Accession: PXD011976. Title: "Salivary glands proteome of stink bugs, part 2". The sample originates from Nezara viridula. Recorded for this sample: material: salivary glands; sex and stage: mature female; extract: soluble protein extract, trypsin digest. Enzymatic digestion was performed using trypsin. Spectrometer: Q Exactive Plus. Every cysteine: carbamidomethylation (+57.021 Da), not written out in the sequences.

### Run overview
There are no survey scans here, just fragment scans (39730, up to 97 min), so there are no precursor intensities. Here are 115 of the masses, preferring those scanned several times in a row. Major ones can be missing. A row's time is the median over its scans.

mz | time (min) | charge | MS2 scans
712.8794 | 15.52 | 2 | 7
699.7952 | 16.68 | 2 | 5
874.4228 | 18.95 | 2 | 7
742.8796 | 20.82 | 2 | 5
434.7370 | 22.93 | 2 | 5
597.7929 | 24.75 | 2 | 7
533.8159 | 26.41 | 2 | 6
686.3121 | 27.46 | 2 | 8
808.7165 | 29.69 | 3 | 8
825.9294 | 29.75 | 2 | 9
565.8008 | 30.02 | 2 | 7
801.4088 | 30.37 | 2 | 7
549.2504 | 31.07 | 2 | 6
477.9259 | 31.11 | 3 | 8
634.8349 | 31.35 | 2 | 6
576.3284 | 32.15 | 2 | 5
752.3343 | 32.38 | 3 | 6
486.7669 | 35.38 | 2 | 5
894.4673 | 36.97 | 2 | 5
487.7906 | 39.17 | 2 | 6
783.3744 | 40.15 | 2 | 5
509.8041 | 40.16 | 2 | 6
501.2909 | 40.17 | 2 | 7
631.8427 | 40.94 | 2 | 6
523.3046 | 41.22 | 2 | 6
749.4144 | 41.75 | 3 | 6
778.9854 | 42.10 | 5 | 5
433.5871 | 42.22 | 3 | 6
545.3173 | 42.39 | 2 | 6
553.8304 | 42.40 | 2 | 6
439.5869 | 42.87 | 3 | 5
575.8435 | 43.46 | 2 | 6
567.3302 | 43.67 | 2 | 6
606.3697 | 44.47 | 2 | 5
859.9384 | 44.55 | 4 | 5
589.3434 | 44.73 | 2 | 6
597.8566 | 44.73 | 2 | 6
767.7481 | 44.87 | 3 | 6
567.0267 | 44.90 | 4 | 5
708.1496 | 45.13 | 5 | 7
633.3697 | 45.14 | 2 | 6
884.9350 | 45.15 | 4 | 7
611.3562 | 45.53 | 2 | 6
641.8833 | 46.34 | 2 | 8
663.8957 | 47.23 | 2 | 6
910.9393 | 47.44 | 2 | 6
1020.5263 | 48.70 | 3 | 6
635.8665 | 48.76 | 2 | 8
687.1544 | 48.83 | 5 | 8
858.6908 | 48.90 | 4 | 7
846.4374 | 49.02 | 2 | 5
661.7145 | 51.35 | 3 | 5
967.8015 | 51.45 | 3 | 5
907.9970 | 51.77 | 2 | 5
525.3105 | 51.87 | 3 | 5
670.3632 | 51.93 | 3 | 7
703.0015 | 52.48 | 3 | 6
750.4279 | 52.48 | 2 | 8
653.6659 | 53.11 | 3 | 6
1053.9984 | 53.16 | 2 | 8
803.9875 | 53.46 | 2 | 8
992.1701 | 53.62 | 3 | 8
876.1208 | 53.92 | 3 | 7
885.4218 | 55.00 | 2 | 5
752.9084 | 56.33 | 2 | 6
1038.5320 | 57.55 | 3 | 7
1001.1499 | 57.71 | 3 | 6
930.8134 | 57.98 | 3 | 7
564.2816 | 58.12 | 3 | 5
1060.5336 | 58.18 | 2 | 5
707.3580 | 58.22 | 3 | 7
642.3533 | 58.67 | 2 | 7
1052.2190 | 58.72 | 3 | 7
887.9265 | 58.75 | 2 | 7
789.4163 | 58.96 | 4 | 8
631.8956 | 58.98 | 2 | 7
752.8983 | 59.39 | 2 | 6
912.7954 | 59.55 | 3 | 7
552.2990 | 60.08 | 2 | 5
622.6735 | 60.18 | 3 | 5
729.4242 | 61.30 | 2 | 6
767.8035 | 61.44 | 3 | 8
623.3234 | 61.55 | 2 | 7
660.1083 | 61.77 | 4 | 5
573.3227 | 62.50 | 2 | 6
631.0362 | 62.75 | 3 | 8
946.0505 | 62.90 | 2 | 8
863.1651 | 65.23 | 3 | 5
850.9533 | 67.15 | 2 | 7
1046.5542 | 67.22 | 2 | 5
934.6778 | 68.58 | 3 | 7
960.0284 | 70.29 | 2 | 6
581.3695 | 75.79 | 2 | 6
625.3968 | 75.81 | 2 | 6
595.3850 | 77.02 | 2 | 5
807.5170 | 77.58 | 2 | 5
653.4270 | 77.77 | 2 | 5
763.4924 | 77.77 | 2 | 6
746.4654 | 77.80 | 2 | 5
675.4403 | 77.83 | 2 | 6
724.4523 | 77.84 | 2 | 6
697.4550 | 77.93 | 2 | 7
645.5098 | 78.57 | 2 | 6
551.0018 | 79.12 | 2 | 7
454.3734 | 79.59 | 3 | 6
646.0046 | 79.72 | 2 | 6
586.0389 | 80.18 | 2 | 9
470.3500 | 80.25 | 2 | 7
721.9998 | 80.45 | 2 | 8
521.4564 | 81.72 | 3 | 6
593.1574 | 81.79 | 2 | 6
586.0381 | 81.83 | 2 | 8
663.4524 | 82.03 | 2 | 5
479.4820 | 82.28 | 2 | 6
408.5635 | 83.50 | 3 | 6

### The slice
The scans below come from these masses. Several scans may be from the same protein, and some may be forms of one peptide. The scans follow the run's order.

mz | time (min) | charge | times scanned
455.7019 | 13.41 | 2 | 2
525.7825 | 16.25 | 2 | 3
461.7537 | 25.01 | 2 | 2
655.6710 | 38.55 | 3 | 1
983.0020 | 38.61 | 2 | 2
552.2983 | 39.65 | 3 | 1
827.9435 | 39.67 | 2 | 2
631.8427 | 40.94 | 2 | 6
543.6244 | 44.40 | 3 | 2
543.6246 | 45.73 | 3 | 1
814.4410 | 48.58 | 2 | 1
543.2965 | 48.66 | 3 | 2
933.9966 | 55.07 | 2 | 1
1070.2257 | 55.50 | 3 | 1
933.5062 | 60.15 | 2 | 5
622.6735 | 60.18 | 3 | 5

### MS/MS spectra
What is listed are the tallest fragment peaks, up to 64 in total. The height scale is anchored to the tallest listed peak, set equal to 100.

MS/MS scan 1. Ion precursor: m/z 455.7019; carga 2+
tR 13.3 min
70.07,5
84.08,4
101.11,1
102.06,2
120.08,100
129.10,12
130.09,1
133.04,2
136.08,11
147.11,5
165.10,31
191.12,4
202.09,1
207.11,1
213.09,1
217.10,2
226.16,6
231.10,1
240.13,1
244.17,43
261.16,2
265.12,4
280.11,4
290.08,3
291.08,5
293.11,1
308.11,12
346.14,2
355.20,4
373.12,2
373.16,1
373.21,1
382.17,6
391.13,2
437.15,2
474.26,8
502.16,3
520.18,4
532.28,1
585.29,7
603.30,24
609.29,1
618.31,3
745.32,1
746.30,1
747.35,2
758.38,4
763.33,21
Interpreted peaks: 147.11 -> y1 +K | 244.17 -> y2 +P | 373.21 -> y3 +E | 474.26 -> y4 +T | 603.30 -> y5 +E | 763.33 -> y6 +C | 382.17 -> y6++ | 308.11 -> b2 +FC | 437.15 -> b3 +E | 129.10 -> y1-H2O | 130.09 -> y1-NH3 | 226.16 -> y2-H2O | 355.20 -> y3-H2O | 585.29 -> y5-H2O | 745.32 -> y6-H2O | 746.30 -> y6-NH3 | 373.16 -> y6-H2O++ | 280.11 -> a2 | 213.09 -> ET-H2O internal | 231.10 -> ET internal | 290.08 -> CE internal | 373.12 -> CET-H2O internal | 391.13 -> CET internal | 70.07 -> imm. P | 84.08 -> imm. K-NH3 | 101.11 -> imm. K | 102.06 -> imm. E | 120.08 -> imm. F | 133.04 -> imm. C(cam)
Best match: FCETEPK - 99%
Source protein: Elongation factor 1-gamma (NEZAVI_LOCUS11495, A0A9P0MRW8)

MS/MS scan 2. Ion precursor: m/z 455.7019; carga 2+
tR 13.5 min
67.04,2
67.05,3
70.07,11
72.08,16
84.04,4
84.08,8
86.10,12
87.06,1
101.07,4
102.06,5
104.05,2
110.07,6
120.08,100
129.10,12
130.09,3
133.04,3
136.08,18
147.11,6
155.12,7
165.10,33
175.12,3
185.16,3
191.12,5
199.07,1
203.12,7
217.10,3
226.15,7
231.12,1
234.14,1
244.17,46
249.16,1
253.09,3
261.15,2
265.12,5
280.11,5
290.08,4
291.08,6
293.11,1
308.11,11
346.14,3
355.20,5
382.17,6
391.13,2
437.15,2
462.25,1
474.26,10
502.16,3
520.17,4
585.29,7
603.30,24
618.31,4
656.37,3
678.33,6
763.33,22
Same precursor as scan 1 and at about the same time. Recurring here: scan 1's b2, b3, y1, y2, y4, y5, y6 and y6++.
Interpreted peaks: 147.11 -> y1 +K | 244.17 -> y2 +P | 474.26 -> y4 +TE | 603.30 -> y5 +E | 763.33 -> y6 +C | 382.17 -> y6++ | 308.11 -> b2 +FC | 437.15 -> b3 +E | 129.10 -> y1-H2O | 130.09 -> y1-NH3 | 226.15 -> y2-H2O | 355.20 -> y3-H2O | 585.29 -> y5-H2O | 280.11 -> a2 | 290.08 -> CE internal | 391.13 -> CET internal | 520.17 -> CETE internal | 70.07 -> imm. P | 84.04 -> imm. E-H2O | 84.08 -> imm. K-NH3 | 102.06 -> imm. E | 120.08 -> imm. F | 133.04 -> imm. C(cam)
Best match: FCETEPK - 99%
Source protein: Elongation factor 1-gamma (NEZAVI_LOCUS11495, A0A9P0MRW8)

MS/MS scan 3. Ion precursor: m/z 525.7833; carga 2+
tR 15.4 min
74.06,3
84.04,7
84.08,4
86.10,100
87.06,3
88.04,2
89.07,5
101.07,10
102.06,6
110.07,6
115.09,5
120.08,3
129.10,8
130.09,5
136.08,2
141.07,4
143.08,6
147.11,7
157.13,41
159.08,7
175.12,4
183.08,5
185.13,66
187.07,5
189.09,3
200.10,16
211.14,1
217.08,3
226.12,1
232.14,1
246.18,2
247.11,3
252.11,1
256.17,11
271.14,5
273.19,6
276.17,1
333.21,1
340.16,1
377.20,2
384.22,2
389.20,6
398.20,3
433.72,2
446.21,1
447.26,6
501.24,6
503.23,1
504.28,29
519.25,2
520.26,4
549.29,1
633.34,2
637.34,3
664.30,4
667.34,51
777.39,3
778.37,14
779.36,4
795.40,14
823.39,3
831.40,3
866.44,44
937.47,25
Interpreted peaks: 147.11 -> y1 +K | 246.18 -> y2 +V | 333.21 -> y3 +S | 447.26 -> y5 +GG | 504.28 -> y6 +G | 667.34 -> y7 +Y | 795.40 -> y8 +Q | 398.20 -> y8++ | 866.44 -> y9 +A | 433.72 -> y9++ | 937.47 -> y10 +A | 185.13 -> b2 +IA | 256.17 -> b3 +A | 384.22 -> b4 +Q | 129.10 -> y1-H2O | 130.09 -> y1-NH3 | 777.39 -> y8-H2O | 778.37 -> y8-NH3 | 389.20 -> y8-H2O++ | 157.13 -> a2 | 115.09 -> AA-CO internal | 143.08 -> AA internal | 200.10 -> AQ internal | 271.14 -> AAQ internal | 84.04 -> imm. Q-NH3 | 84.08 -> imm. K-NH3 | 86.10 -> imm. L/I | 101.07 -> imm. Q | 136.08 -> imm. Y
Best match: IAAQYGGGSVK - 99%
Source protein: Elongation factor 1-gamma (NEZAVI_LOCUS11495, A0A9P0MRW8)

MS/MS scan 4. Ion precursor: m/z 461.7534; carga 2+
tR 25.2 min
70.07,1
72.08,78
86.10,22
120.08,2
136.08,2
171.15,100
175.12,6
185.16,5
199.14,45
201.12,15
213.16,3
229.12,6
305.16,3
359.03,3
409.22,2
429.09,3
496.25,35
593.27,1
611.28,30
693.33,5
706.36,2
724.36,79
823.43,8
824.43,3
Interpreted peaks: 175.12 -> y1 +R | 409.22 -> y3 +SF | 496.25 -> y4 +S | 611.28 -> y5 +D | 724.36 -> y6 +L | 823.43 -> y7 +V | 199.14 -> b2 +VV | 305.16 -> y2-NH3 | 593.27 -> y5-H2O | 706.36 -> y6-H2O | 171.15 -> a2 | 185.16 -> VL-CO internal | 201.12 -> LD-CO internal | 213.16 -> VL internal | 229.12 -> LD internal | 72.08 -> imm. V | 86.10 -> imm. L/I | 120.08 -> imm. F
Best match: VVLDSSFR - 99%
Source protein: Elongation factor 1-gamma (NEZAVI_LOCUS11495, A0A9P0MRW8)

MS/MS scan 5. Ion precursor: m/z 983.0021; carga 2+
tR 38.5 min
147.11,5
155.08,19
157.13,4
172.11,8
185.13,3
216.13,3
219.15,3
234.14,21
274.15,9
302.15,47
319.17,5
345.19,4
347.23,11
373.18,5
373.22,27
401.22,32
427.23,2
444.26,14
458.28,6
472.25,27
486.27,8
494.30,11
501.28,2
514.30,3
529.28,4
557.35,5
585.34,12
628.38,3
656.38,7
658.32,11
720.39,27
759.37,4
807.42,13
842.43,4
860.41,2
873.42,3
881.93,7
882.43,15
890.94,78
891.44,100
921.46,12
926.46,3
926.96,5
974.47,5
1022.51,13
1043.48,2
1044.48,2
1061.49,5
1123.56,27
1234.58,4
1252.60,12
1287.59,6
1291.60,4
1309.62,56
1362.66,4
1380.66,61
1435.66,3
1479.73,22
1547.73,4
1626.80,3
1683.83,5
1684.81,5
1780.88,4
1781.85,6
Interpreted peaks: 147.11 -> y1 +K | 234.14 -> y2 +S | 347.23 -> y3 +L | 494.30 -> y4 +F | 720.39 -> y6 +PE | 807.42 -> y7 +S | 921.46 -> y8 +N | 1022.51 -> y9 +T | 1123.56 -> y10 +T | 1252.60 -> y11 +E | 1309.62 -> y12 +G | 1380.66 -> y13 +A | 1479.73 -> y14 +V | 1626.80 -> y15 +F | 1683.83 -> y16 +G | 1780.88 -> y17 +P | 890.94 -> y17++ | 926.46 -> y18++ +A | 185.13 -> b2 +LA | 486.27 -> b5 +PGF | 585.34 -> b6 +V | 656.38 -> b7 +A | 216.13 -> y2-H2O | 1362.66 -> y13-H2O | 881.93 -> y17-H2O++ | 882.43 -> y17-NH3++ | 157.13 -> a2 | 458.28 -> a5 | 628.38 -> a7 | 155.08 -> PG internal | 302.15 -> PGF internal | 373.18 -> APGF internal | 401.22 -> PGFV internal | 472.25 -> PGFVA internal | 529.28 -> PGFVAG internal | 891.44 -> y17++ iso1 | 926.96 -> y18++ iso1
Best match: LAPGFVAGETTNSPEFLSK - 99%
Source protein: Elongation factor 1-gamma (NEZAVI_LOCUS11495, A0A9P0MRW8)

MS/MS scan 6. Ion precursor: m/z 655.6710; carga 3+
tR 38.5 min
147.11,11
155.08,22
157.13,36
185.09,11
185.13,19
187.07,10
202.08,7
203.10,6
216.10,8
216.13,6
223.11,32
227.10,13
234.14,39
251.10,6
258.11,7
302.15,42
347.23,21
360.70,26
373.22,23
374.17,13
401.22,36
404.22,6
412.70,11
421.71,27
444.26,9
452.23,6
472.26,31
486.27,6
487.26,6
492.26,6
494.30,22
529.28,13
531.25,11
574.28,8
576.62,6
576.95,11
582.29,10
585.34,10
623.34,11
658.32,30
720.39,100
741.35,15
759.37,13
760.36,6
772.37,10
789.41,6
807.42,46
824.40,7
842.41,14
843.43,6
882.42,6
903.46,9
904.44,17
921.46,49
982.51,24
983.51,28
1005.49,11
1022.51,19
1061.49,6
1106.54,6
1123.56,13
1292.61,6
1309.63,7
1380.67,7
Same neutral mass as scan 5, in a different charge state and at about the same time. Recurring here: scan 5's y4, y6, y7, y8, y9, y10, y12 and y13.
Interpreted peaks: 147.11 -> y1 +K | 234.14 -> y2 +S | 347.23 -> y3 +L | 494.30 -> y4 +F | 623.34 -> y5 +E | 720.39 -> y6 +P | 360.70 -> y6++ | 807.42 -> y7 +S | 404.22 -> y7++ | 921.46 -> y8 +N | 1022.51 -> y9 +T | 1123.56 -> y10 +T | 1309.63 -> y12 +GE | 1380.67 -> y13 +A | 842.41 -> y16++ +GFV | 185.13 -> b2 +LA | 486.27 -> b5 +PGF | 585.34 -> b6 +V | 216.13 -> y2-H2O | 789.41 -> y7-H2O | 903.46 -> y8-H2O | 904.44 -> y8-NH3 | 452.23 -> y8-H2O++ | 1005.49 -> y9-NH3 | 1106.54 -> y10-NH3 | 882.42 -> y17-NH3++ | 157.13 -> a2 | 155.08 -> PG internal | 185.09 -> SP internal | 187.07 -> GE internal | 202.08 -> NS internal | 203.10 -> TT internal | 216.10 -> TN internal | 227.10 -> PE internal | 258.11 -> AGE internal | 302.15 -> PGF internal | 374.17 -> PEF internal | 401.22 -> PGFV internal | 472.26 -> PGFVA internal | 487.26 -> PEFL internal
Best match: LAPGFVAGETTNSPEFLSK - 99%
Source protein: Elongation factor 1-gamma (NEZAVI_LOCUS11495, A0A9P0MRW8)

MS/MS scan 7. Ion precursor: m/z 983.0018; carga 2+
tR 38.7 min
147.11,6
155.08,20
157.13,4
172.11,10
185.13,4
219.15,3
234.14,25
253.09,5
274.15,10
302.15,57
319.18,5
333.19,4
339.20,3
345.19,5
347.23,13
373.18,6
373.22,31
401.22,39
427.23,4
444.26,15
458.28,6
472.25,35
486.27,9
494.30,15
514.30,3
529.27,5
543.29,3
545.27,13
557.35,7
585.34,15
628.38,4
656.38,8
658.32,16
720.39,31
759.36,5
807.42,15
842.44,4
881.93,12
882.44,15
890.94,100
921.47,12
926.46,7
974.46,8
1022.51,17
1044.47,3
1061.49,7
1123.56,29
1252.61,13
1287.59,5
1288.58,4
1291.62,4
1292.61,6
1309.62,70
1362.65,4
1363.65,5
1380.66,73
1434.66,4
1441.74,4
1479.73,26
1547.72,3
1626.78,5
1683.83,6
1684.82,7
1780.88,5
The same precursor as scan 5 and at about the same time. Recurring here: scan 5's y11, y12, y13, y14, y16, y17, y17++ and y18++.
Interpreted peaks: 147.11 -> y1 +K | 234.14 -> y2 +S | 347.23 -> y3 +L | 494.30 -> y4 +F | 720.39 -> y6 +PE | 807.42 -> y7 +S | 921.47 -> y8 +N | 1022.51 -> y9 +T | 1123.56 -> y10 +T | 1252.61 -> y11 +E | 1309.62 -> y12 +G | 1380.66 -> y13 +A | 1479.73 -> y14 +V | 1683.83 -> y16 +GF | 1780.88 -> y17 +P | 890.94 -> y17++ | 926.46 -> y18++ +A | 185.13 -> b2 +LA | 339.20 -> b4 +PG | 486.27 -> b5 +F | 585.34 -> b6 +V | 656.38 -> b7 +A | 842.44 -> b9 +GE | 1291.62 -> y12-H2O | 1362.65 -> y13-H2O | 881.93 -> y17-H2O++ | 882.44 -> y17-NH3++ | 157.13 -> a2 | 458.28 -> a5 | 557.35 -> a6 | 628.38 -> a7 | 155.08 -> PG internal | 302.15 -> PGF internal | 373.18 -> APGF internal | 401.22 -> PGFV internal | 472.25 -> PGFVA internal | 529.27 -> PGFVAG internal | 1363.65 -> y13-H2O iso1 | 1684.82 -> y16 iso1
Best match: LAPGFVAGETTNSPEFLSK - 99%
Source protein: Elongation factor 1-gamma (NEZAVI_LOCUS11495, A0A9P0MRW8)

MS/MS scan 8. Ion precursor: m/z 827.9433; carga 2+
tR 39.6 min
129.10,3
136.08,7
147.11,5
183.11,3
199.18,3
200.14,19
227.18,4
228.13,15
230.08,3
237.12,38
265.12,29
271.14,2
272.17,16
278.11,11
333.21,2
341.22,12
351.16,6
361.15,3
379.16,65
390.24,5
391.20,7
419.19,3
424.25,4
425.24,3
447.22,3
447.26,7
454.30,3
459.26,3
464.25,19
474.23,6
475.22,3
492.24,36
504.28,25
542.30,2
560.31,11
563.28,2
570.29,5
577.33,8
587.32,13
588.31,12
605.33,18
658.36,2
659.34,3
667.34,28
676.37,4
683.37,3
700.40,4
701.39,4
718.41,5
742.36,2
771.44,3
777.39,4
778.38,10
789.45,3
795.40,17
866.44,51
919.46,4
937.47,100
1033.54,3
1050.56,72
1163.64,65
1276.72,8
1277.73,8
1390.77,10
Against scan 3, the neutral mass is about 604.32 Da heavier. Shared peaks include scan 3's y1, y3, y5, y6, y7, y8, y9 and y10. Shifted by that mass: scan 3's b2 to 789.45 (b7 here).
Interpreted peaks: 147.11 -> y1 +K | 333.21 -> y3 +SV | 390.24 -> y4 +G | 447.26 -> y5 +G | 504.28 -> y6 +G | 667.34 -> y7 +Y | 795.40 -> y8 +Q | 866.44 -> y9 +A | 937.47 -> y10 +A | 1050.56 -> y11 +I | 1163.64 -> y12 +L | 1276.72 -> y13 +I | 1390.77 -> y14 +N | 265.12 -> b2 +TY | 379.16 -> b3 +N | 492.24 -> b4 +I | 605.33 -> b5 +L | 718.41 -> b6 +I | 789.45 -> b7 +A | 129.10 -> y1-H2O | 777.39 -> y8-H2O | 778.38 -> y8-NH3 | 919.46 -> y10-H2O | 361.15 -> b3-H2O | 474.23 -> b4-H2O | 587.32 -> b5-H2O | 588.31 -> b5-NH3 | 700.40 -> b6-H2O | 771.44 -> b7-H2O | 237.12 -> a2 | 351.16 -> a3 | 464.25 -> a4 | 577.33 -> a5 | 199.18 -> IL-CO internal | 200.14 -> NI-CO internal | 227.18 -> IL internal | 228.13 -> NI internal | 271.14 -> AAQ internal | 278.11 -> YN internal | 341.22 -> NIL internal | 391.20 -> YNI internal | 454.30 -> NILI internal | 136.08 -> imm. Y | 1277.73 -> y13 iso1
Best match: TYNILIAAQYGGGSVK - 99%
Source protein: Elongation factor 1-gamma (NEZAVI_LOCUS11495, A0A9P0MRW8)

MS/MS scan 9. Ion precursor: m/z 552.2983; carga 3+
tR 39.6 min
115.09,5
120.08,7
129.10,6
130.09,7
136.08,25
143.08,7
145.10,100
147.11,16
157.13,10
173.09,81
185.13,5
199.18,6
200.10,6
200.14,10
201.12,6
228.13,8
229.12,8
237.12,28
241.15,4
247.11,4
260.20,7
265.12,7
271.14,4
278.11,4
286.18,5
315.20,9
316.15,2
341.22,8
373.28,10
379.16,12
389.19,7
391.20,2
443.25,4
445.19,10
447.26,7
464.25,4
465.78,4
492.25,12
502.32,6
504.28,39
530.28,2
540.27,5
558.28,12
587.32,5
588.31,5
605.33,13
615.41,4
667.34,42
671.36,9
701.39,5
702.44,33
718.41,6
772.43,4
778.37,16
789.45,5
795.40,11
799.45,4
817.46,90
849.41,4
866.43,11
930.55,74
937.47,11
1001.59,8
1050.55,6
Same neutral mass as scan 8, at another charge and at about the same time. Shared peaks include that scan's y1, y5, y6, y7, y8, y9, y10 and y11.
Interpreted peaks: 147.11 -> y1 +K | 447.26 -> y5 | 504.28 -> y6 +G | 667.34 -> y7 +Y | 795.40 -> y8 +Q | 866.43 -> y9 +A | 937.47 -> y10 +A | 1050.55 -> y11 +I | 265.12 -> b2 +TY | 379.16 -> b3 +N | 492.25 -> b4 +I | 605.33 -> b5 +L | 718.41 -> b6 +I | 789.45 -> b7 +A | 129.10 -> y1-H2O | 130.09 -> y1-NH3 | 315.20 -> y3-H2O | 778.37 -> y8-NH3 | 389.19 -> y8-H2O++ | 849.41 -> y9-NH3 | 247.11 -> b2-H2O | 587.32 -> b5-H2O | 588.31 -> b5-NH3 | 701.39 -> b6-NH3 | 772.43 -> b7-NH3 | 237.12 -> a2 | 464.25 -> a4 | 271.14 -> AAQ internal | 278.11 -> YGG internal | 341.22 -> NIL internal | 391.20 -> YNI internal | 136.08 -> imm. Y
Best match: TYNILIAAQYGGGSVK - 99%
Source protein: Elongation factor 1-gamma (NEZAVI_LOCUS11495, A0A9P0MRW8)
Likely also present: TAIDSLELLK, charge 2, m/z 551.82; its peaks: 173.09 -> b2 | 260.20 -> y2 | 286.18 -> b3 | 373.28 -> y3 | 502.32 -> y4 | 615.41 -> y5 | 702.44 -> y6 | 817.46 -> y7 | 930.55 -> y8 | 1001.59 -> y9

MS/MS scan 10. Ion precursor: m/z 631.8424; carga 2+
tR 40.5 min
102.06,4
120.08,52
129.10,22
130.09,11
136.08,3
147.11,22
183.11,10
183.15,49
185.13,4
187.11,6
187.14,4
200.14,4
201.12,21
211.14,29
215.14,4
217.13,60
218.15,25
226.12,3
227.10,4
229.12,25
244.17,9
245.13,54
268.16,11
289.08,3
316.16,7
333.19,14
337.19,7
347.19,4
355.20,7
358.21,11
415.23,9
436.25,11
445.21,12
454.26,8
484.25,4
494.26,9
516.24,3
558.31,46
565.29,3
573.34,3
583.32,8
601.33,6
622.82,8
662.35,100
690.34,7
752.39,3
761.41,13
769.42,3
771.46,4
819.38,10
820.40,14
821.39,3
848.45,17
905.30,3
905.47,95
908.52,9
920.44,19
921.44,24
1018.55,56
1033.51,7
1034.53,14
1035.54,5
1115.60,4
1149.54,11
Interpreted peaks: 147.11 -> y1 +K | 218.15 -> y2 +A | 347.19 -> y3 +E | 494.26 -> y4 +F | 565.29 -> y5 +A | 662.35 -> y6 +P | 761.41 -> y7 +V | 848.45 -> y8 +S | 905.47 -> y9 +G | 1018.55 -> y10 +L | 1115.60 -> y11 +P | 558.31 -> y11++ | 245.13 -> b2 +FP | 358.21 -> b3 +L | 415.23 -> b4 +G | 601.33 -> b6 +SV | 769.42 -> b8 +PA | 129.10 -> y1-H2O | 130.09 -> y1-NH3 | 200.14 -> y2-H2O | 201.12 -> y2-NH3 | 484.25 -> b5-H2O | 583.32 -> b6-H2O | 217.13 -> a2 | 573.34 -> a6 | 183.15 -> PL-CO internal | 187.11 -> SV internal | 211.14 -> PL internal | 268.16 -> PLG internal | 316.16 -> PAF internal | 355.20 -> PLGS internal | 445.21 -> PAFE internal | 454.26 -> PLGSV internal | 516.24 -> PAFEA internal | 102.06 -> imm. E | 120.08 -> imm. F
Best match: FPLGSVPAFEAK - 99%
Source protein: Elongation factor 1-gamma (NEZAVI_LOCUS11495, A0A9P0MRW8)

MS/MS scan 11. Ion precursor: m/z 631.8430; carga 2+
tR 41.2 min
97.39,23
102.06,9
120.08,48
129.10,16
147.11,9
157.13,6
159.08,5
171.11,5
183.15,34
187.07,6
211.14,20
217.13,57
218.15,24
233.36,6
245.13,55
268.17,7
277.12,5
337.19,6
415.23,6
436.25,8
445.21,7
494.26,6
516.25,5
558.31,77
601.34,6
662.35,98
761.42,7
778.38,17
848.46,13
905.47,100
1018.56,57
The same precursor as scan 10. The peaks in common include scan 10's y2, y4, y6, y7, y8, y9, y10 and y11++.
Interpreted peaks: 147.11 -> y1 +K | 218.15 -> y2 +A | 494.26 -> y4 +FE | 662.35 -> y6 +PA | 761.42 -> y7 +V | 848.46 -> y8 +S | 905.47 -> y9 +G | 1018.56 -> y10 +L | 558.31 -> y11++ +P | 245.13 -> b2 +FP | 415.23 -> b4 +LG | 601.34 -> b6 +SV | 129.10 -> y1-H2O | 217.13 -> a2 | 171.11 -> LG internal | 183.15 -> PL-CO internal | 211.14 -> PL internal | 268.17 -> PLG internal | 277.12 -> FE internal | 445.21 -> PAFE internal | 516.25 -> PAFEA internal | 102.06 -> imm. E | 120.08 -> imm. F
Best match: FPLGSVPAFEAK - 99%
Source protein: Elongation factor 1-gamma (NEZAVI_LOCUS11495, A0A9P0MRW8)

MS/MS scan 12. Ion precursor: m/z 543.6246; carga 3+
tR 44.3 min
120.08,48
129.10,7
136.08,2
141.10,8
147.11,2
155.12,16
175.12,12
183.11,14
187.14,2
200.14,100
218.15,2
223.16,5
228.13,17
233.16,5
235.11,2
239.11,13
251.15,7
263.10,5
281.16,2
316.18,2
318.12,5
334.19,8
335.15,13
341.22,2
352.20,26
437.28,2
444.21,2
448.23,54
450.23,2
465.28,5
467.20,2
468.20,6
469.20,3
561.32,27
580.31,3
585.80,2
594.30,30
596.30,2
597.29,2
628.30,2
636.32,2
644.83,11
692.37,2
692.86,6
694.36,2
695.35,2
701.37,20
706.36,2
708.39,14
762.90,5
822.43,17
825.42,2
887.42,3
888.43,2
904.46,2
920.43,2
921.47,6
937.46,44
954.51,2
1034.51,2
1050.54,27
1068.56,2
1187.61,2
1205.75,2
Interpreted peaks: 175.12 -> y1 +R | 335.15 -> y2 +C | 448.23 -> y3 +L | 561.32 -> y4 +L | 281.16 -> y4++ | 708.39 -> y5 +F | 822.43 -> y6 +N | 937.46 -> y7 +N[Deamidated] | 1050.54 -> y8 +L | 1187.61 -> y9 +H | 594.30 -> y9++ | 644.83 -> y10++ +T | 701.37 -> y11++ +L | 228.13 -> b2 +NI | 341.22 -> b3 +L | 921.47 -> b8 | 1068.56 -> b9 +F | 318.12 -> y2-NH3 | 920.43 -> y7-NH3 | 585.80 -> y9-NH3++ | 636.32 -> y10-NH3++ | 692.37 -> y11-H2O++ | 692.86 -> y11-NH3++ | 200.14 -> a2 | 223.16 -> HL-CO internal | 239.11 -> TH internal | 251.15 -> HL internal | 334.19 -> LTH-H2O internal | 352.20 -> LTH internal | 465.28 -> ILTH internal | 120.08 -> imm. F
Best match: NILTHLN[Deamidated]NFLLCR - 95%
Source protein: Elongation factor 1-gamma (NEZAVI_LOCUS11495, A0A9P0MRW8)

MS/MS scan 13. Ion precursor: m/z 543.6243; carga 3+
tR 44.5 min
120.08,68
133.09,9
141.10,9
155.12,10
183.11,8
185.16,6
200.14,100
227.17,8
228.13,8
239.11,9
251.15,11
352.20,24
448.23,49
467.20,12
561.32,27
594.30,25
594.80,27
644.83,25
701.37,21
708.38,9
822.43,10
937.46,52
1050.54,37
The same precursor as scan 12 and at about the same time. Recurring here: that scan's y4, y5, y6, y7, y8, y9++, y10++ and y11++.
Interpreted peaks: 448.23 -> y3 +LCR | 561.32 -> y4 +L | 708.38 -> y5 +F | 822.43 -> y6 +N | 937.46 -> y7 +N[Deamidated] | 1050.54 -> y8 +L | 594.30 -> y9++ +H | 644.83 -> y10++ +T | 701.37 -> y11++ +L | 228.13 -> b2 +NI | 200.14 -> a2 | 227.17 -> IL internal | 239.11 -> TH internal | 251.15 -> HL internal | 352.20 -> LTH internal | 120.08 -> imm. F | 594.80 -> y9++ iso1
Best match: NILTHLN[Deamidated]NFLLCR - 90% / NILTHLNN[Deamidated]FLLCR - 5%
Source protein: Elongation factor 1-gamma (NEZAVI_LOCUS11495, A0A9P0MRW8)

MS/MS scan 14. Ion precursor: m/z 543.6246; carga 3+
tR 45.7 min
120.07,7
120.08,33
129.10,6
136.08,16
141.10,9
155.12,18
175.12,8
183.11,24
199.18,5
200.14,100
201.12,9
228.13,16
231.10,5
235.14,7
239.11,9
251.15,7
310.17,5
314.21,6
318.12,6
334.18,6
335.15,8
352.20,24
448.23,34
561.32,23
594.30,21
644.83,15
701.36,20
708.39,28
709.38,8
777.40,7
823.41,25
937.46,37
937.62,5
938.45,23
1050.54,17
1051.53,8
The same precursor as scan 12. A modification may sit on another residue here, which would move the fragments between the two sites. Recurring here: that scan's y3, y4, y5, y7, y8, y9++, y10++ and y11++.
Interpreted peaks: 175.12 -> y1 +R | 335.15 -> y2 +C | 448.23 -> y3 +L | 561.32 -> y4 +L | 708.39 -> y5 +F | 823.41 -> y6 +N[Deamidated] | 937.46 -> y7 +N | 1050.54 -> y8 +L | 594.30 -> y9++ +H | 644.83 -> y10++ +T | 701.36 -> y11++ +L | 228.13 -> b2 +NI | 318.12 -> y2-NH3 | 1051.53 -> b9-NH3 | 200.14 -> a2 | 239.11 -> TH internal | 251.15 -> HL internal | 352.20 -> LTH internal | 120.08 -> imm. F
Best match: NILTHLNN[Deamidated]FLLCR - 90% / NILTHLN[Deamidated]NFLLCR - 10%
Source protein: Elongation factor 1-gamma (NEZAVI_LOCUS11495, A0A9P0MRW8)

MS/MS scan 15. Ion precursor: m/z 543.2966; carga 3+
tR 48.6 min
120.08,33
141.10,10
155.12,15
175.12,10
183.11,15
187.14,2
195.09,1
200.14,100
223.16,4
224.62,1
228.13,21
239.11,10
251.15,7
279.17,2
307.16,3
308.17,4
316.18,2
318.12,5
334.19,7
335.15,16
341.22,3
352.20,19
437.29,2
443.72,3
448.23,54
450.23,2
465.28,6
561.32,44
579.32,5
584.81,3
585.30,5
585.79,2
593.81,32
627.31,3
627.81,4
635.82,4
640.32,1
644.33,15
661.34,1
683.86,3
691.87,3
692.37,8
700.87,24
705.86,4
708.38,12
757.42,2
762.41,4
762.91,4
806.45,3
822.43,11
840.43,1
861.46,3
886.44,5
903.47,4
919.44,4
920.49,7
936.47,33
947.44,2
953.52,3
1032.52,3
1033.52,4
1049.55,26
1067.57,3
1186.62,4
Relative to scan 13, this peptide measures about 0.98 Da lighter. The peaks in common include scan 13's b2, y3, y4, y5 and y6. Moved by the same mass, divided by the ion's charge: that scan's y7 to 936.47, y8 to 1049.55, y9++ to 593.81, y10++ to 644.33, y11++ to 700.87.
Interpreted peaks: 175.12 -> y1 +R | 335.15 -> y2 +C | 448.23 -> y3 +L | 224.62 -> y3++ | 561.32 -> y4 +L | 708.38 -> y5 +F | 822.43 -> y6 +N | 936.47 -> y7 +N | 1049.55 -> y8 +L | 1186.62 -> y9 +H | 593.81 -> y9++ | 644.33 -> y10++ +T | 700.87 -> y11++ +L | 757.42 -> y12++ +I | 228.13 -> b2 +NI | 341.22 -> b3 +L | 579.32 -> b5 +TH | 806.45 -> b7 +LN | 920.49 -> b8 +N | 1067.57 -> b9 +F | 318.12 -> y2-NH3 | 919.44 -> y7-NH3 | 1032.52 -> y8-NH3 | 585.30 -> y9-NH3++ | 635.82 -> y10-NH3++ | 691.87 -> y11-H2O++ | 692.37 -> y11-NH3++ | 903.47 -> b8-NH3 | 200.14 -> a2 | 223.16 -> HL-CO internal | 239.11 -> TH internal | 251.15 -> HL internal | 334.19 -> LTH-H2O internal | 352.20 -> LTH internal | 465.28 -> ILTH internal | 120.08 -> imm. F
Best match: NILTHLNNFLLCR - 99%
Source protein: Elongation factor 1-gamma (NEZAVI_LOCUS11495, A0A9P0MRW8)

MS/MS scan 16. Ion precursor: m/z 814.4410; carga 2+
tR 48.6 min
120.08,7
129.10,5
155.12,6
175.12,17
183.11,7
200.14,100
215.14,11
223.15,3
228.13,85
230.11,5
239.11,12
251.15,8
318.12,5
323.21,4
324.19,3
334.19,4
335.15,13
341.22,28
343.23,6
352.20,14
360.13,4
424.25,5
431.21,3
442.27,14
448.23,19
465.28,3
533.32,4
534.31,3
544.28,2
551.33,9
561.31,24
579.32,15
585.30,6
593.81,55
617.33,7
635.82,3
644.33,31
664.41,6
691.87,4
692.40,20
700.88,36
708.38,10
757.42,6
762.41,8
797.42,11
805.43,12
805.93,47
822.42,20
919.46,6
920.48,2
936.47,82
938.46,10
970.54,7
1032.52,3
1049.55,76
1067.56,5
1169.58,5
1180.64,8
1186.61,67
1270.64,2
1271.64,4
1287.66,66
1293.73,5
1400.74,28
The same neutral mass as scan 15, at another charge and at about the same time. Shared peaks include scan 15's y6, y7, y8, y9, y9++, y10++, y11++ and y12++.
Interpreted peaks: 175.12 -> y1 +R | 335.15 -> y2 +C | 448.23 -> y3 +L | 561.31 -> y4 +L | 708.38 -> y5 +F | 822.42 -> y6 +N | 936.47 -> y7 +N | 1049.55 -> y8 +L | 1186.61 -> y9 +H | 593.81 -> y9++ | 1287.66 -> y10 +T | 644.33 -> y10++ | 1400.74 -> y11 +L | 700.88 -> y11++ | 757.42 -> y12++ +I | 228.13 -> b2 +NI | 341.22 -> b3 +L | 442.27 -> b4 +T | 579.32 -> b5 +H | 692.40 -> b6 +L | 1067.56 -> b9 +NNF | 1180.64 -> b10 +L | 1293.73 -> b11 +L | 318.12 -> y2-NH3 | 431.21 -> y3-NH3 | 1032.52 -> y8-NH3 | 1169.58 -> y9-NH3 | 585.30 -> y9-NH3++ | 1270.64 -> y10-NH3 | 635.82 -> y10-NH3++ | 691.87 -> y11-H2O++ | 323.21 -> b3-H2O | 324.19 -> b3-NH3 | 424.25 -> b4-H2O | 200.14 -> a2 | 551.33 -> a5 | 664.41 -> a6 | 805.43 -> parent-H2O++ | 805.93 -> parent-NH3++ | 215.14 -> LT internal | 223.15 -> HL-CO internal | 239.11 -> TH internal | 251.15 -> HL internal | 334.19 -> LTH-H2O internal | 352.20 -> LTH internal | 465.28 -> ILTH internal | 120.08 -> imm. F
Best match: NILTHLNNFLLCR - 99%
Source protein: Elongation factor 1-gamma (NEZAVI_LOCUS11495, A0A9P0MRW8)

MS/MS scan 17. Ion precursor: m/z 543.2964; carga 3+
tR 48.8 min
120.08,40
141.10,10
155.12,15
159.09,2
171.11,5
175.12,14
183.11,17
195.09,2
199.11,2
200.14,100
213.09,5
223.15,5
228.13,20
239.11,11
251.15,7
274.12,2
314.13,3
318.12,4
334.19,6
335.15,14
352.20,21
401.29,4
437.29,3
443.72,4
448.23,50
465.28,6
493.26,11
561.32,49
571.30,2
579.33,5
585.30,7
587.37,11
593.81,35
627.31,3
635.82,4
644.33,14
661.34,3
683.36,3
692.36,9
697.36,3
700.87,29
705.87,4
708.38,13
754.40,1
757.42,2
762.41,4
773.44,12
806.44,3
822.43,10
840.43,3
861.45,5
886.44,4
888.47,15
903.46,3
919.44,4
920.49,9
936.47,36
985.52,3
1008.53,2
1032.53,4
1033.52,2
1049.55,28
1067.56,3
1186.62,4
The same neutral mass as scan 16, at another charge and at about the same time. Recurring here: scan 16's y6, y7, y8, y9, y9++, y10++, y11++ and y12++.
Interpreted peaks: 175.12 -> y1 +R | 335.15 -> y2 +C | 448.23 -> y3 +L | 561.32 -> y4 +L | 708.38 -> y5 +F | 822.43 -> y6 +N | 936.47 -> y7 +N | 1049.55 -> y8 +L | 1186.62 -> y9 +H | 593.81 -> y9++ | 644.33 -> y10++ +T | 700.87 -> y11++ +L | 757.42 -> y12++ +I | 228.13 -> b2 +NI | 579.33 -> b5 +LTH | 806.44 -> b7 +LN | 920.49 -> b8 +N | 1067.56 -> b9 +F | 318.12 -> y2-NH3 | 919.44 -> y7-NH3 | 1032.53 -> y8-NH3 | 585.30 -> y9-NH3++ | 635.82 -> y10-NH3++ | 692.36 -> y11-NH3++ | 903.46 -> b8-NH3 | 200.14 -> a2 | 223.15 -> HL-CO internal | 239.11 -> TH internal | 251.15 -> HL internal | 274.12 -> LC internal | 334.19 -> LTH-H2O internal | 352.20 -> LTH internal | 465.28 -> ILTH internal | 120.08 -> imm. F
Best match: NILTHLNNFLLCR - 99%
Source protein: Elongation factor 1-gamma (NEZAVI_LOCUS11495, A0A9P0MRW8)

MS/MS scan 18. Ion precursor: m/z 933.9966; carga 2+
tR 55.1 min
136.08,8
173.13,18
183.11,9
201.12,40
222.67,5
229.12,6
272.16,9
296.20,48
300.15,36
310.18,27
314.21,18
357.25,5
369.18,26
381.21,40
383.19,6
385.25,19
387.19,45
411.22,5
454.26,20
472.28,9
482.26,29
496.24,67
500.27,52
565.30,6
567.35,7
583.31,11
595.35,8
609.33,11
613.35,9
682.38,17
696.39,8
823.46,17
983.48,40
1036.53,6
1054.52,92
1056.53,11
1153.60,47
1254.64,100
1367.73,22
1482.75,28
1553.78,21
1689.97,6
Interpreted peaks: 310.18 -> y2 +YK | 381.21 -> y3 +A | 496.24 -> y4 +N[Deamidated] | 609.33 -> y5 +L | 823.46 -> y7 +TL | 983.48 -> y8 +C | 1054.52 -> y9 +A | 1153.60 -> y10 +V | 1254.64 -> y11 +T | 1367.73 -> y12 +I | 1482.75 -> y13 +D | 1553.78 -> y14 +A | 201.12 -> b2 +IS | 314.21 -> b3 +L | 385.25 -> b4 +A | 500.27 -> b5 +D | 613.35 -> b6 +I | 183.11 -> b2-H2O | 296.20 -> b3-H2O | 482.26 -> b5-H2O | 595.35 -> b6-H2O | 696.39 -> b7-H2O | 173.13 -> a2 | 357.25 -> a4 | 472.28 -> a5 | 229.12 -> DI internal | 272.16 -> SLA internal | 300.15 -> LAD internal | 387.19 -> SLAD internal | 136.08 -> imm. Y
Best match: ISLADITVACTLLN[Deamidated]AYK - 99%
Source protein: Elongation factor 1-gamma (NEZAVI_LOCUS11495, A0A9P0MRW8)

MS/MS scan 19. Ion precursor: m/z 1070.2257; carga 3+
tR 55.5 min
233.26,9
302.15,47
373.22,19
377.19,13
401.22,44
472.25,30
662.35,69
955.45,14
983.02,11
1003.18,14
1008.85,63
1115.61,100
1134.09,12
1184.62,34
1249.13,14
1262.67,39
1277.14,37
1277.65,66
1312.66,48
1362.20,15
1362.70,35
Interpreted peaks: 662.35 -> y6 | 1115.61 -> y11 | 1262.67 -> y12 +F | 1277.14 -> y24++ | 1312.66 -> y25++ +A | 1362.20 -> y26++ +V | 1008.85 -> y29+++ +PGF | 302.15 -> PGF internal | 373.22 -> KFP internal | 401.22 -> PGFV internal | 472.25 -> PGFVA internal | 1277.65 -> y24++ iso1 | 1362.70 -> y26++ iso1
Best match: LAPGFVAGETTNSPEFLSKFPLGSVPAFEAK - 60%
Source protein: Elongation factor 1-gamma (NEZAVI_LOCUS11495, A0A9P0MRW8), if the peptide is right

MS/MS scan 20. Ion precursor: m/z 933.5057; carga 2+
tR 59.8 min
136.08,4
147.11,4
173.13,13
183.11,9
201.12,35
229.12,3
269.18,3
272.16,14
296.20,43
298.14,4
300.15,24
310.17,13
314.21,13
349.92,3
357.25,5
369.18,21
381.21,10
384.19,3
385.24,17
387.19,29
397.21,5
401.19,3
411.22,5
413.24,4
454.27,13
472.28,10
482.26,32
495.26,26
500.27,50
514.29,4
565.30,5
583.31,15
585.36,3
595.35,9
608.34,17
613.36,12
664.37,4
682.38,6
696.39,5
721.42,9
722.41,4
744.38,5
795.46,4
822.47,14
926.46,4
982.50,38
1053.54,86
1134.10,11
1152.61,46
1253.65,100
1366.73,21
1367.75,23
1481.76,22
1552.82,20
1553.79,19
Compared with scan 18, the neutral mass is about 0.98 Da lighter. The peaks in common include scan 18's b2, b3, b4, b5, b6, y2 and y3. Moved by the same mass: scan 18's y4 to 495.26, y5 to 608.34, y7 to 822.47, y8 to 982.50, y9 to 1053.54.
Interpreted peaks: 147.11 -> y1 +K | 310.17 -> y2 +Y | 381.21 -> y3 +A | 495.26 -> y4 +N | 608.34 -> y5 +L | 721.42 -> y6 +L | 822.47 -> y7 +T | 982.50 -> y8 +C | 1053.54 -> y9 +A | 1152.61 -> y10 +V | 1253.65 -> y11 +T | 1366.73 -> y12 +I | 1481.76 -> y13 +D | 201.12 -> b2 +IS | 314.21 -> b3 +L | 385.24 -> b4 +A | 500.27 -> b5 +D | 613.36 -> b6 +I | 183.11 -> b2-H2O | 296.20 -> b3-H2O | 482.26 -> b5-H2O | 595.35 -> b6-H2O | 696.39 -> b7-H2O | 795.46 -> b8-H2O | 173.13 -> a2 | 357.25 -> a4 | 472.28 -> a5 | 585.36 -> a6 | 229.12 -> DI internal | 272.16 -> SLA internal | 300.15 -> LAD internal | 387.19 -> SLAD internal | 413.24 -> LADI internal | 136.08 -> imm. Y
Best match: ISLADITVACTLLNAYK - 99%
Source protein: Elongation factor 1-gamma (NEZAVI_LOCUS11495, A0A9P0MRW8)

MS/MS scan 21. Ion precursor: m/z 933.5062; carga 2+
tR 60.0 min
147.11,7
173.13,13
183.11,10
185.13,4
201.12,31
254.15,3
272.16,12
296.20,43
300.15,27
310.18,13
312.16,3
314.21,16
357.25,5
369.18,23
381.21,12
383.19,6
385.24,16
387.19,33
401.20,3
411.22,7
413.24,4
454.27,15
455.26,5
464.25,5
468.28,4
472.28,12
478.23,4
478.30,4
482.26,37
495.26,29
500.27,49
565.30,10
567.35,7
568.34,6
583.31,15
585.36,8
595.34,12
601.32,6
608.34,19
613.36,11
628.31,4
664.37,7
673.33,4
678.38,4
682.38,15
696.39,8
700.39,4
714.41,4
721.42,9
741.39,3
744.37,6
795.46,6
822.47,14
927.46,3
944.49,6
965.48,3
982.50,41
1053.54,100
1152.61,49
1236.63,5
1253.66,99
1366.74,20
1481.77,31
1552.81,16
Same precursor as scan 20 and at about the same time. Shared peaks include scan 20's y6, y7, y8, y9, y10, y11, y12 and y13.
Interpreted peaks: 147.11 -> y1 +K | 310.18 -> y2 +Y | 381.21 -> y3 +A | 495.26 -> y4 +N | 608.34 -> y5 +L | 721.42 -> y6 +L | 822.47 -> y7 +T | 982.50 -> y8 +C | 1053.54 -> y9 +A | 1152.61 -> y10 +V | 1253.66 -> y11 +T | 1366.74 -> y12 +I | 1481.77 -> y13 +D | 1552.81 -> y14 +A | 201.12 -> b2 +IS | 314.21 -> b3 +L | 385.24 -> b4 +A | 500.27 -> b5 +D | 613.36 -> b6 +I | 714.41 -> b7 +T | 478.23 -> y4-NH3 | 965.48 -> y8-NH3 | 1236.63 -> y11-NH3 | 183.11 -> b2-H2O | 296.20 -> b3-H2O | 482.26 -> b5-H2O | 595.34 -> b6-H2O | 696.39 -> b7-H2O | 795.46 -> b8-H2O | 173.13 -> a2 | 357.25 -> a4 | 472.28 -> a5 | 585.36 -> a6 | 185.13 -> LA internal | 254.15 -> SLA-H2O internal | 272.16 -> SLA internal | 300.15 -> LAD internal | 387.19 -> SLAD internal | 401.20 -> ADIT internal | 413.24 -> LADI internal
Best match: ISLADITVACTLLNAYK - 99%
Source protein: Elongation factor 1-gamma (NEZAVI_LOCUS11495, A0A9P0MRW8)

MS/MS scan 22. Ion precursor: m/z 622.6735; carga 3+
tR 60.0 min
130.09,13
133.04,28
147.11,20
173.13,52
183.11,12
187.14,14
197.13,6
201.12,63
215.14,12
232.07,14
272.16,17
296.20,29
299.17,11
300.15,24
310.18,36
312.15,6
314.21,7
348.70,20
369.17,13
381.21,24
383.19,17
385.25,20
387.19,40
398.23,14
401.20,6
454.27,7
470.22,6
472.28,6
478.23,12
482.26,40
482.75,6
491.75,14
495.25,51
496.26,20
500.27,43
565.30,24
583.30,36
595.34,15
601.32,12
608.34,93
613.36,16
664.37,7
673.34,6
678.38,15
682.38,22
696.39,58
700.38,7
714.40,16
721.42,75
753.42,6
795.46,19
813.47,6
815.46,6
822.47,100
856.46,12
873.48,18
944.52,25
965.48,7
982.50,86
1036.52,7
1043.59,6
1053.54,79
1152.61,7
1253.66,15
The same neutral mass as scan 21, at another charge and at about the same time. The peaks in common include that scan's y4, y5, y6, y7, y8, y9, y10 and y11.
Interpreted peaks: 147.11 -> y1 +K | 310.18 -> y2 +Y | 381.21 -> y3 +A | 495.25 -> y4 +N | 608.34 -> y5 +L | 721.42 -> y6 +L | 822.47 -> y7 +T | 982.50 -> y8 +C | 491.75 -> y8++ | 1053.54 -> y9 +A | 1152.61 -> y10 +V | 1253.66 -> y11 +T | 201.12 -> b2 +IS | 314.21 -> b3 +L | 385.25 -> b4 +A | 500.27 -> b5 +D | 613.36 -> b6 +I | 714.40 -> b7 +T | 813.47 -> b8 +V | 130.09 -> y1-NH3 | 478.23 -> y4-NH3 | 965.48 -> y8-NH3 | 482.75 -> y8-H2O++ | 1036.52 -> y9-NH3 | 183.11 -> b2-H2O | 296.20 -> b3-H2O | 482.26 -> b5-H2O | 595.34 -> b6-H2O | 696.39 -> b7-H2O | 795.46 -> b8-H2O | 173.13 -> a2 | 472.28 -> a5 | 187.14 -> IT-CO internal | 197.13 -> IT-H2O internal | 215.14 -> IT internal | 232.07 -> AC internal | 272.16 -> SLA internal | 299.17 -> LNA internal | 300.15 -> LAD internal | 387.19 -> SLAD internal | 401.20 -> ADIT internal | 133.04 -> imm. C(cam)
Best match: ISLADITVACTLLNAYK - 99%
Source protein: Elongation factor 1-gamma (NEZAVI_LOCUS11495, A0A9P0MRW8)

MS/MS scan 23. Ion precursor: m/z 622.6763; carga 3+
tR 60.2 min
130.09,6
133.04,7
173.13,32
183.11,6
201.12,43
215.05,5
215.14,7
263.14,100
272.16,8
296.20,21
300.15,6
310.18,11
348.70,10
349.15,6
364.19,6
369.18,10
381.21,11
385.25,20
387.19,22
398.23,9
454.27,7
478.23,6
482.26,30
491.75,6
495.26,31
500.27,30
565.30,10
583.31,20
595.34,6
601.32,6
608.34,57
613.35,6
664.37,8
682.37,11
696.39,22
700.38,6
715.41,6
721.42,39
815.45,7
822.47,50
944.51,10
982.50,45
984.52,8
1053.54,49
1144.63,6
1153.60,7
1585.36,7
Same precursor as scan 22 and at about the same time. The peaks in common include that scan's y2, y3, y4, y5, y6, y7, y8 and y9.
Interpreted peaks: 310.18 -> y2 +YK | 381.21 -> y3 +A | 495.26 -> y4 +N | 608.34 -> y5 +L | 721.42 -> y6 +L | 822.47 -> y7 +T | 982.50 -> y8 +C | 1053.54 -> y9 +A | 201.12 -> b2 +IS | 385.25 -> b4 +LA | 500.27 -> b5 +D | 613.35 -> b6 +I | 130.09 -> y1-NH3 | 364.19 -> y3-NH3 | 478.23 -> y4-NH3 | 183.11 -> b2-H2O | 296.20 -> b3-H2O | 482.26 -> b5-H2O | 595.34 -> b6-H2O | 696.39 -> b7-H2O | 173.13 -> a2 | 215.14 -> IT internal | 272.16 -> SLA internal | 300.15 -> LAD internal | 349.15 -> NAY internal | 387.19 -> SLAD internal | 133.04 -> imm. C(cam)
Best match: ISLADITVACTLLNAYK - 90%
Source protein: Elongation factor 1-gamma (NEZAVI_LOCUS11495, A0A9P0MRW8)

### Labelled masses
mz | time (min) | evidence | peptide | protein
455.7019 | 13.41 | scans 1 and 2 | FCETEPK | Elongation factor 1-gamma (A0A9P0MRW8)
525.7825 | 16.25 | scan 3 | IAAQYGGGSVK | Elongation factor 1-gamma (A0A9P0MRW8)
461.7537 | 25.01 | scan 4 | VVLDSSFR | Elongation factor 1-gamma (A0A9P0MRW8)
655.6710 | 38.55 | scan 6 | LAPGFVAGETTNSPEFLSK | Elongation factor 1-gamma (A0A9P0MRW8)
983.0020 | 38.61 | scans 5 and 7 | LAPGFVAGETTNSPEFLSK | Elongation factor 1-gamma (A0A9P0MRW8)
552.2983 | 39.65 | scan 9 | TYNILIAAQYGGGSVK | Elongation factor 1-gamma (A0A9P0MRW8)
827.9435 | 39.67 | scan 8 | TYNILIAAQYGGGSVK | Elongation factor 1-gamma (A0A9P0MRW8)
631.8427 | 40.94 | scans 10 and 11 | FPLGSVPAFEAK | Elongation factor 1-gamma (A0A9P0MRW8)
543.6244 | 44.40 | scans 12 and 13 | NILTHLN[Deamidated]NFLLCR | Elongation factor 1-gamma (A0A9P0MRW8)
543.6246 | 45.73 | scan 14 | NILTHLNN[Deamidated]FLLCR (site uncertain) | Elongation factor 1-gamma (A0A9P0MRW8)
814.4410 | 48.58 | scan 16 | NILTHLNNFLLCR | Elongation factor 1-gamma (A0A9P0MRW8)
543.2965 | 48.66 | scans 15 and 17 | NILTHLNNFLLCR | Elongation factor 1-gamma (A0A9P0MRW8)
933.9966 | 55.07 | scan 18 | ISLADITVACTLLN[Deamidated]AYK | Elongation factor 1-gamma (A0A9P0MRW8)
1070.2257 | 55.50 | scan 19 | LAPGFVAGETTNSPEFLSKFPLGSVPAFEAK (uncertain) | Elongation factor 1-gamma (A0A9P0MRW8), if the peptide is right
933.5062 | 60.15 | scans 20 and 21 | ISLADITVACTLLNAYK | Elongation factor 1-gamma (A0A9P0MRW8)
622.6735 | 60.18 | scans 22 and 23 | ISLADITVACTLLNAYK | Elongation factor 1-gamma (A0A9P0MRW8)

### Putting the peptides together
- Scans 1, 2, 3, 4, 5, 6, 7, 8, 9, 10, 11, 12, 13, 14, 15, 16, 17, 18, 20, 21, 22 and 23: 8 peptides of Elongation factor 1-gamma (NEZAVI_LOCUS11495, A0A9P0MRW8). These scans cover residues 11-57, 130-142, 150-174 and 202-208 of its 423 residues. Scan 19 may belong here too.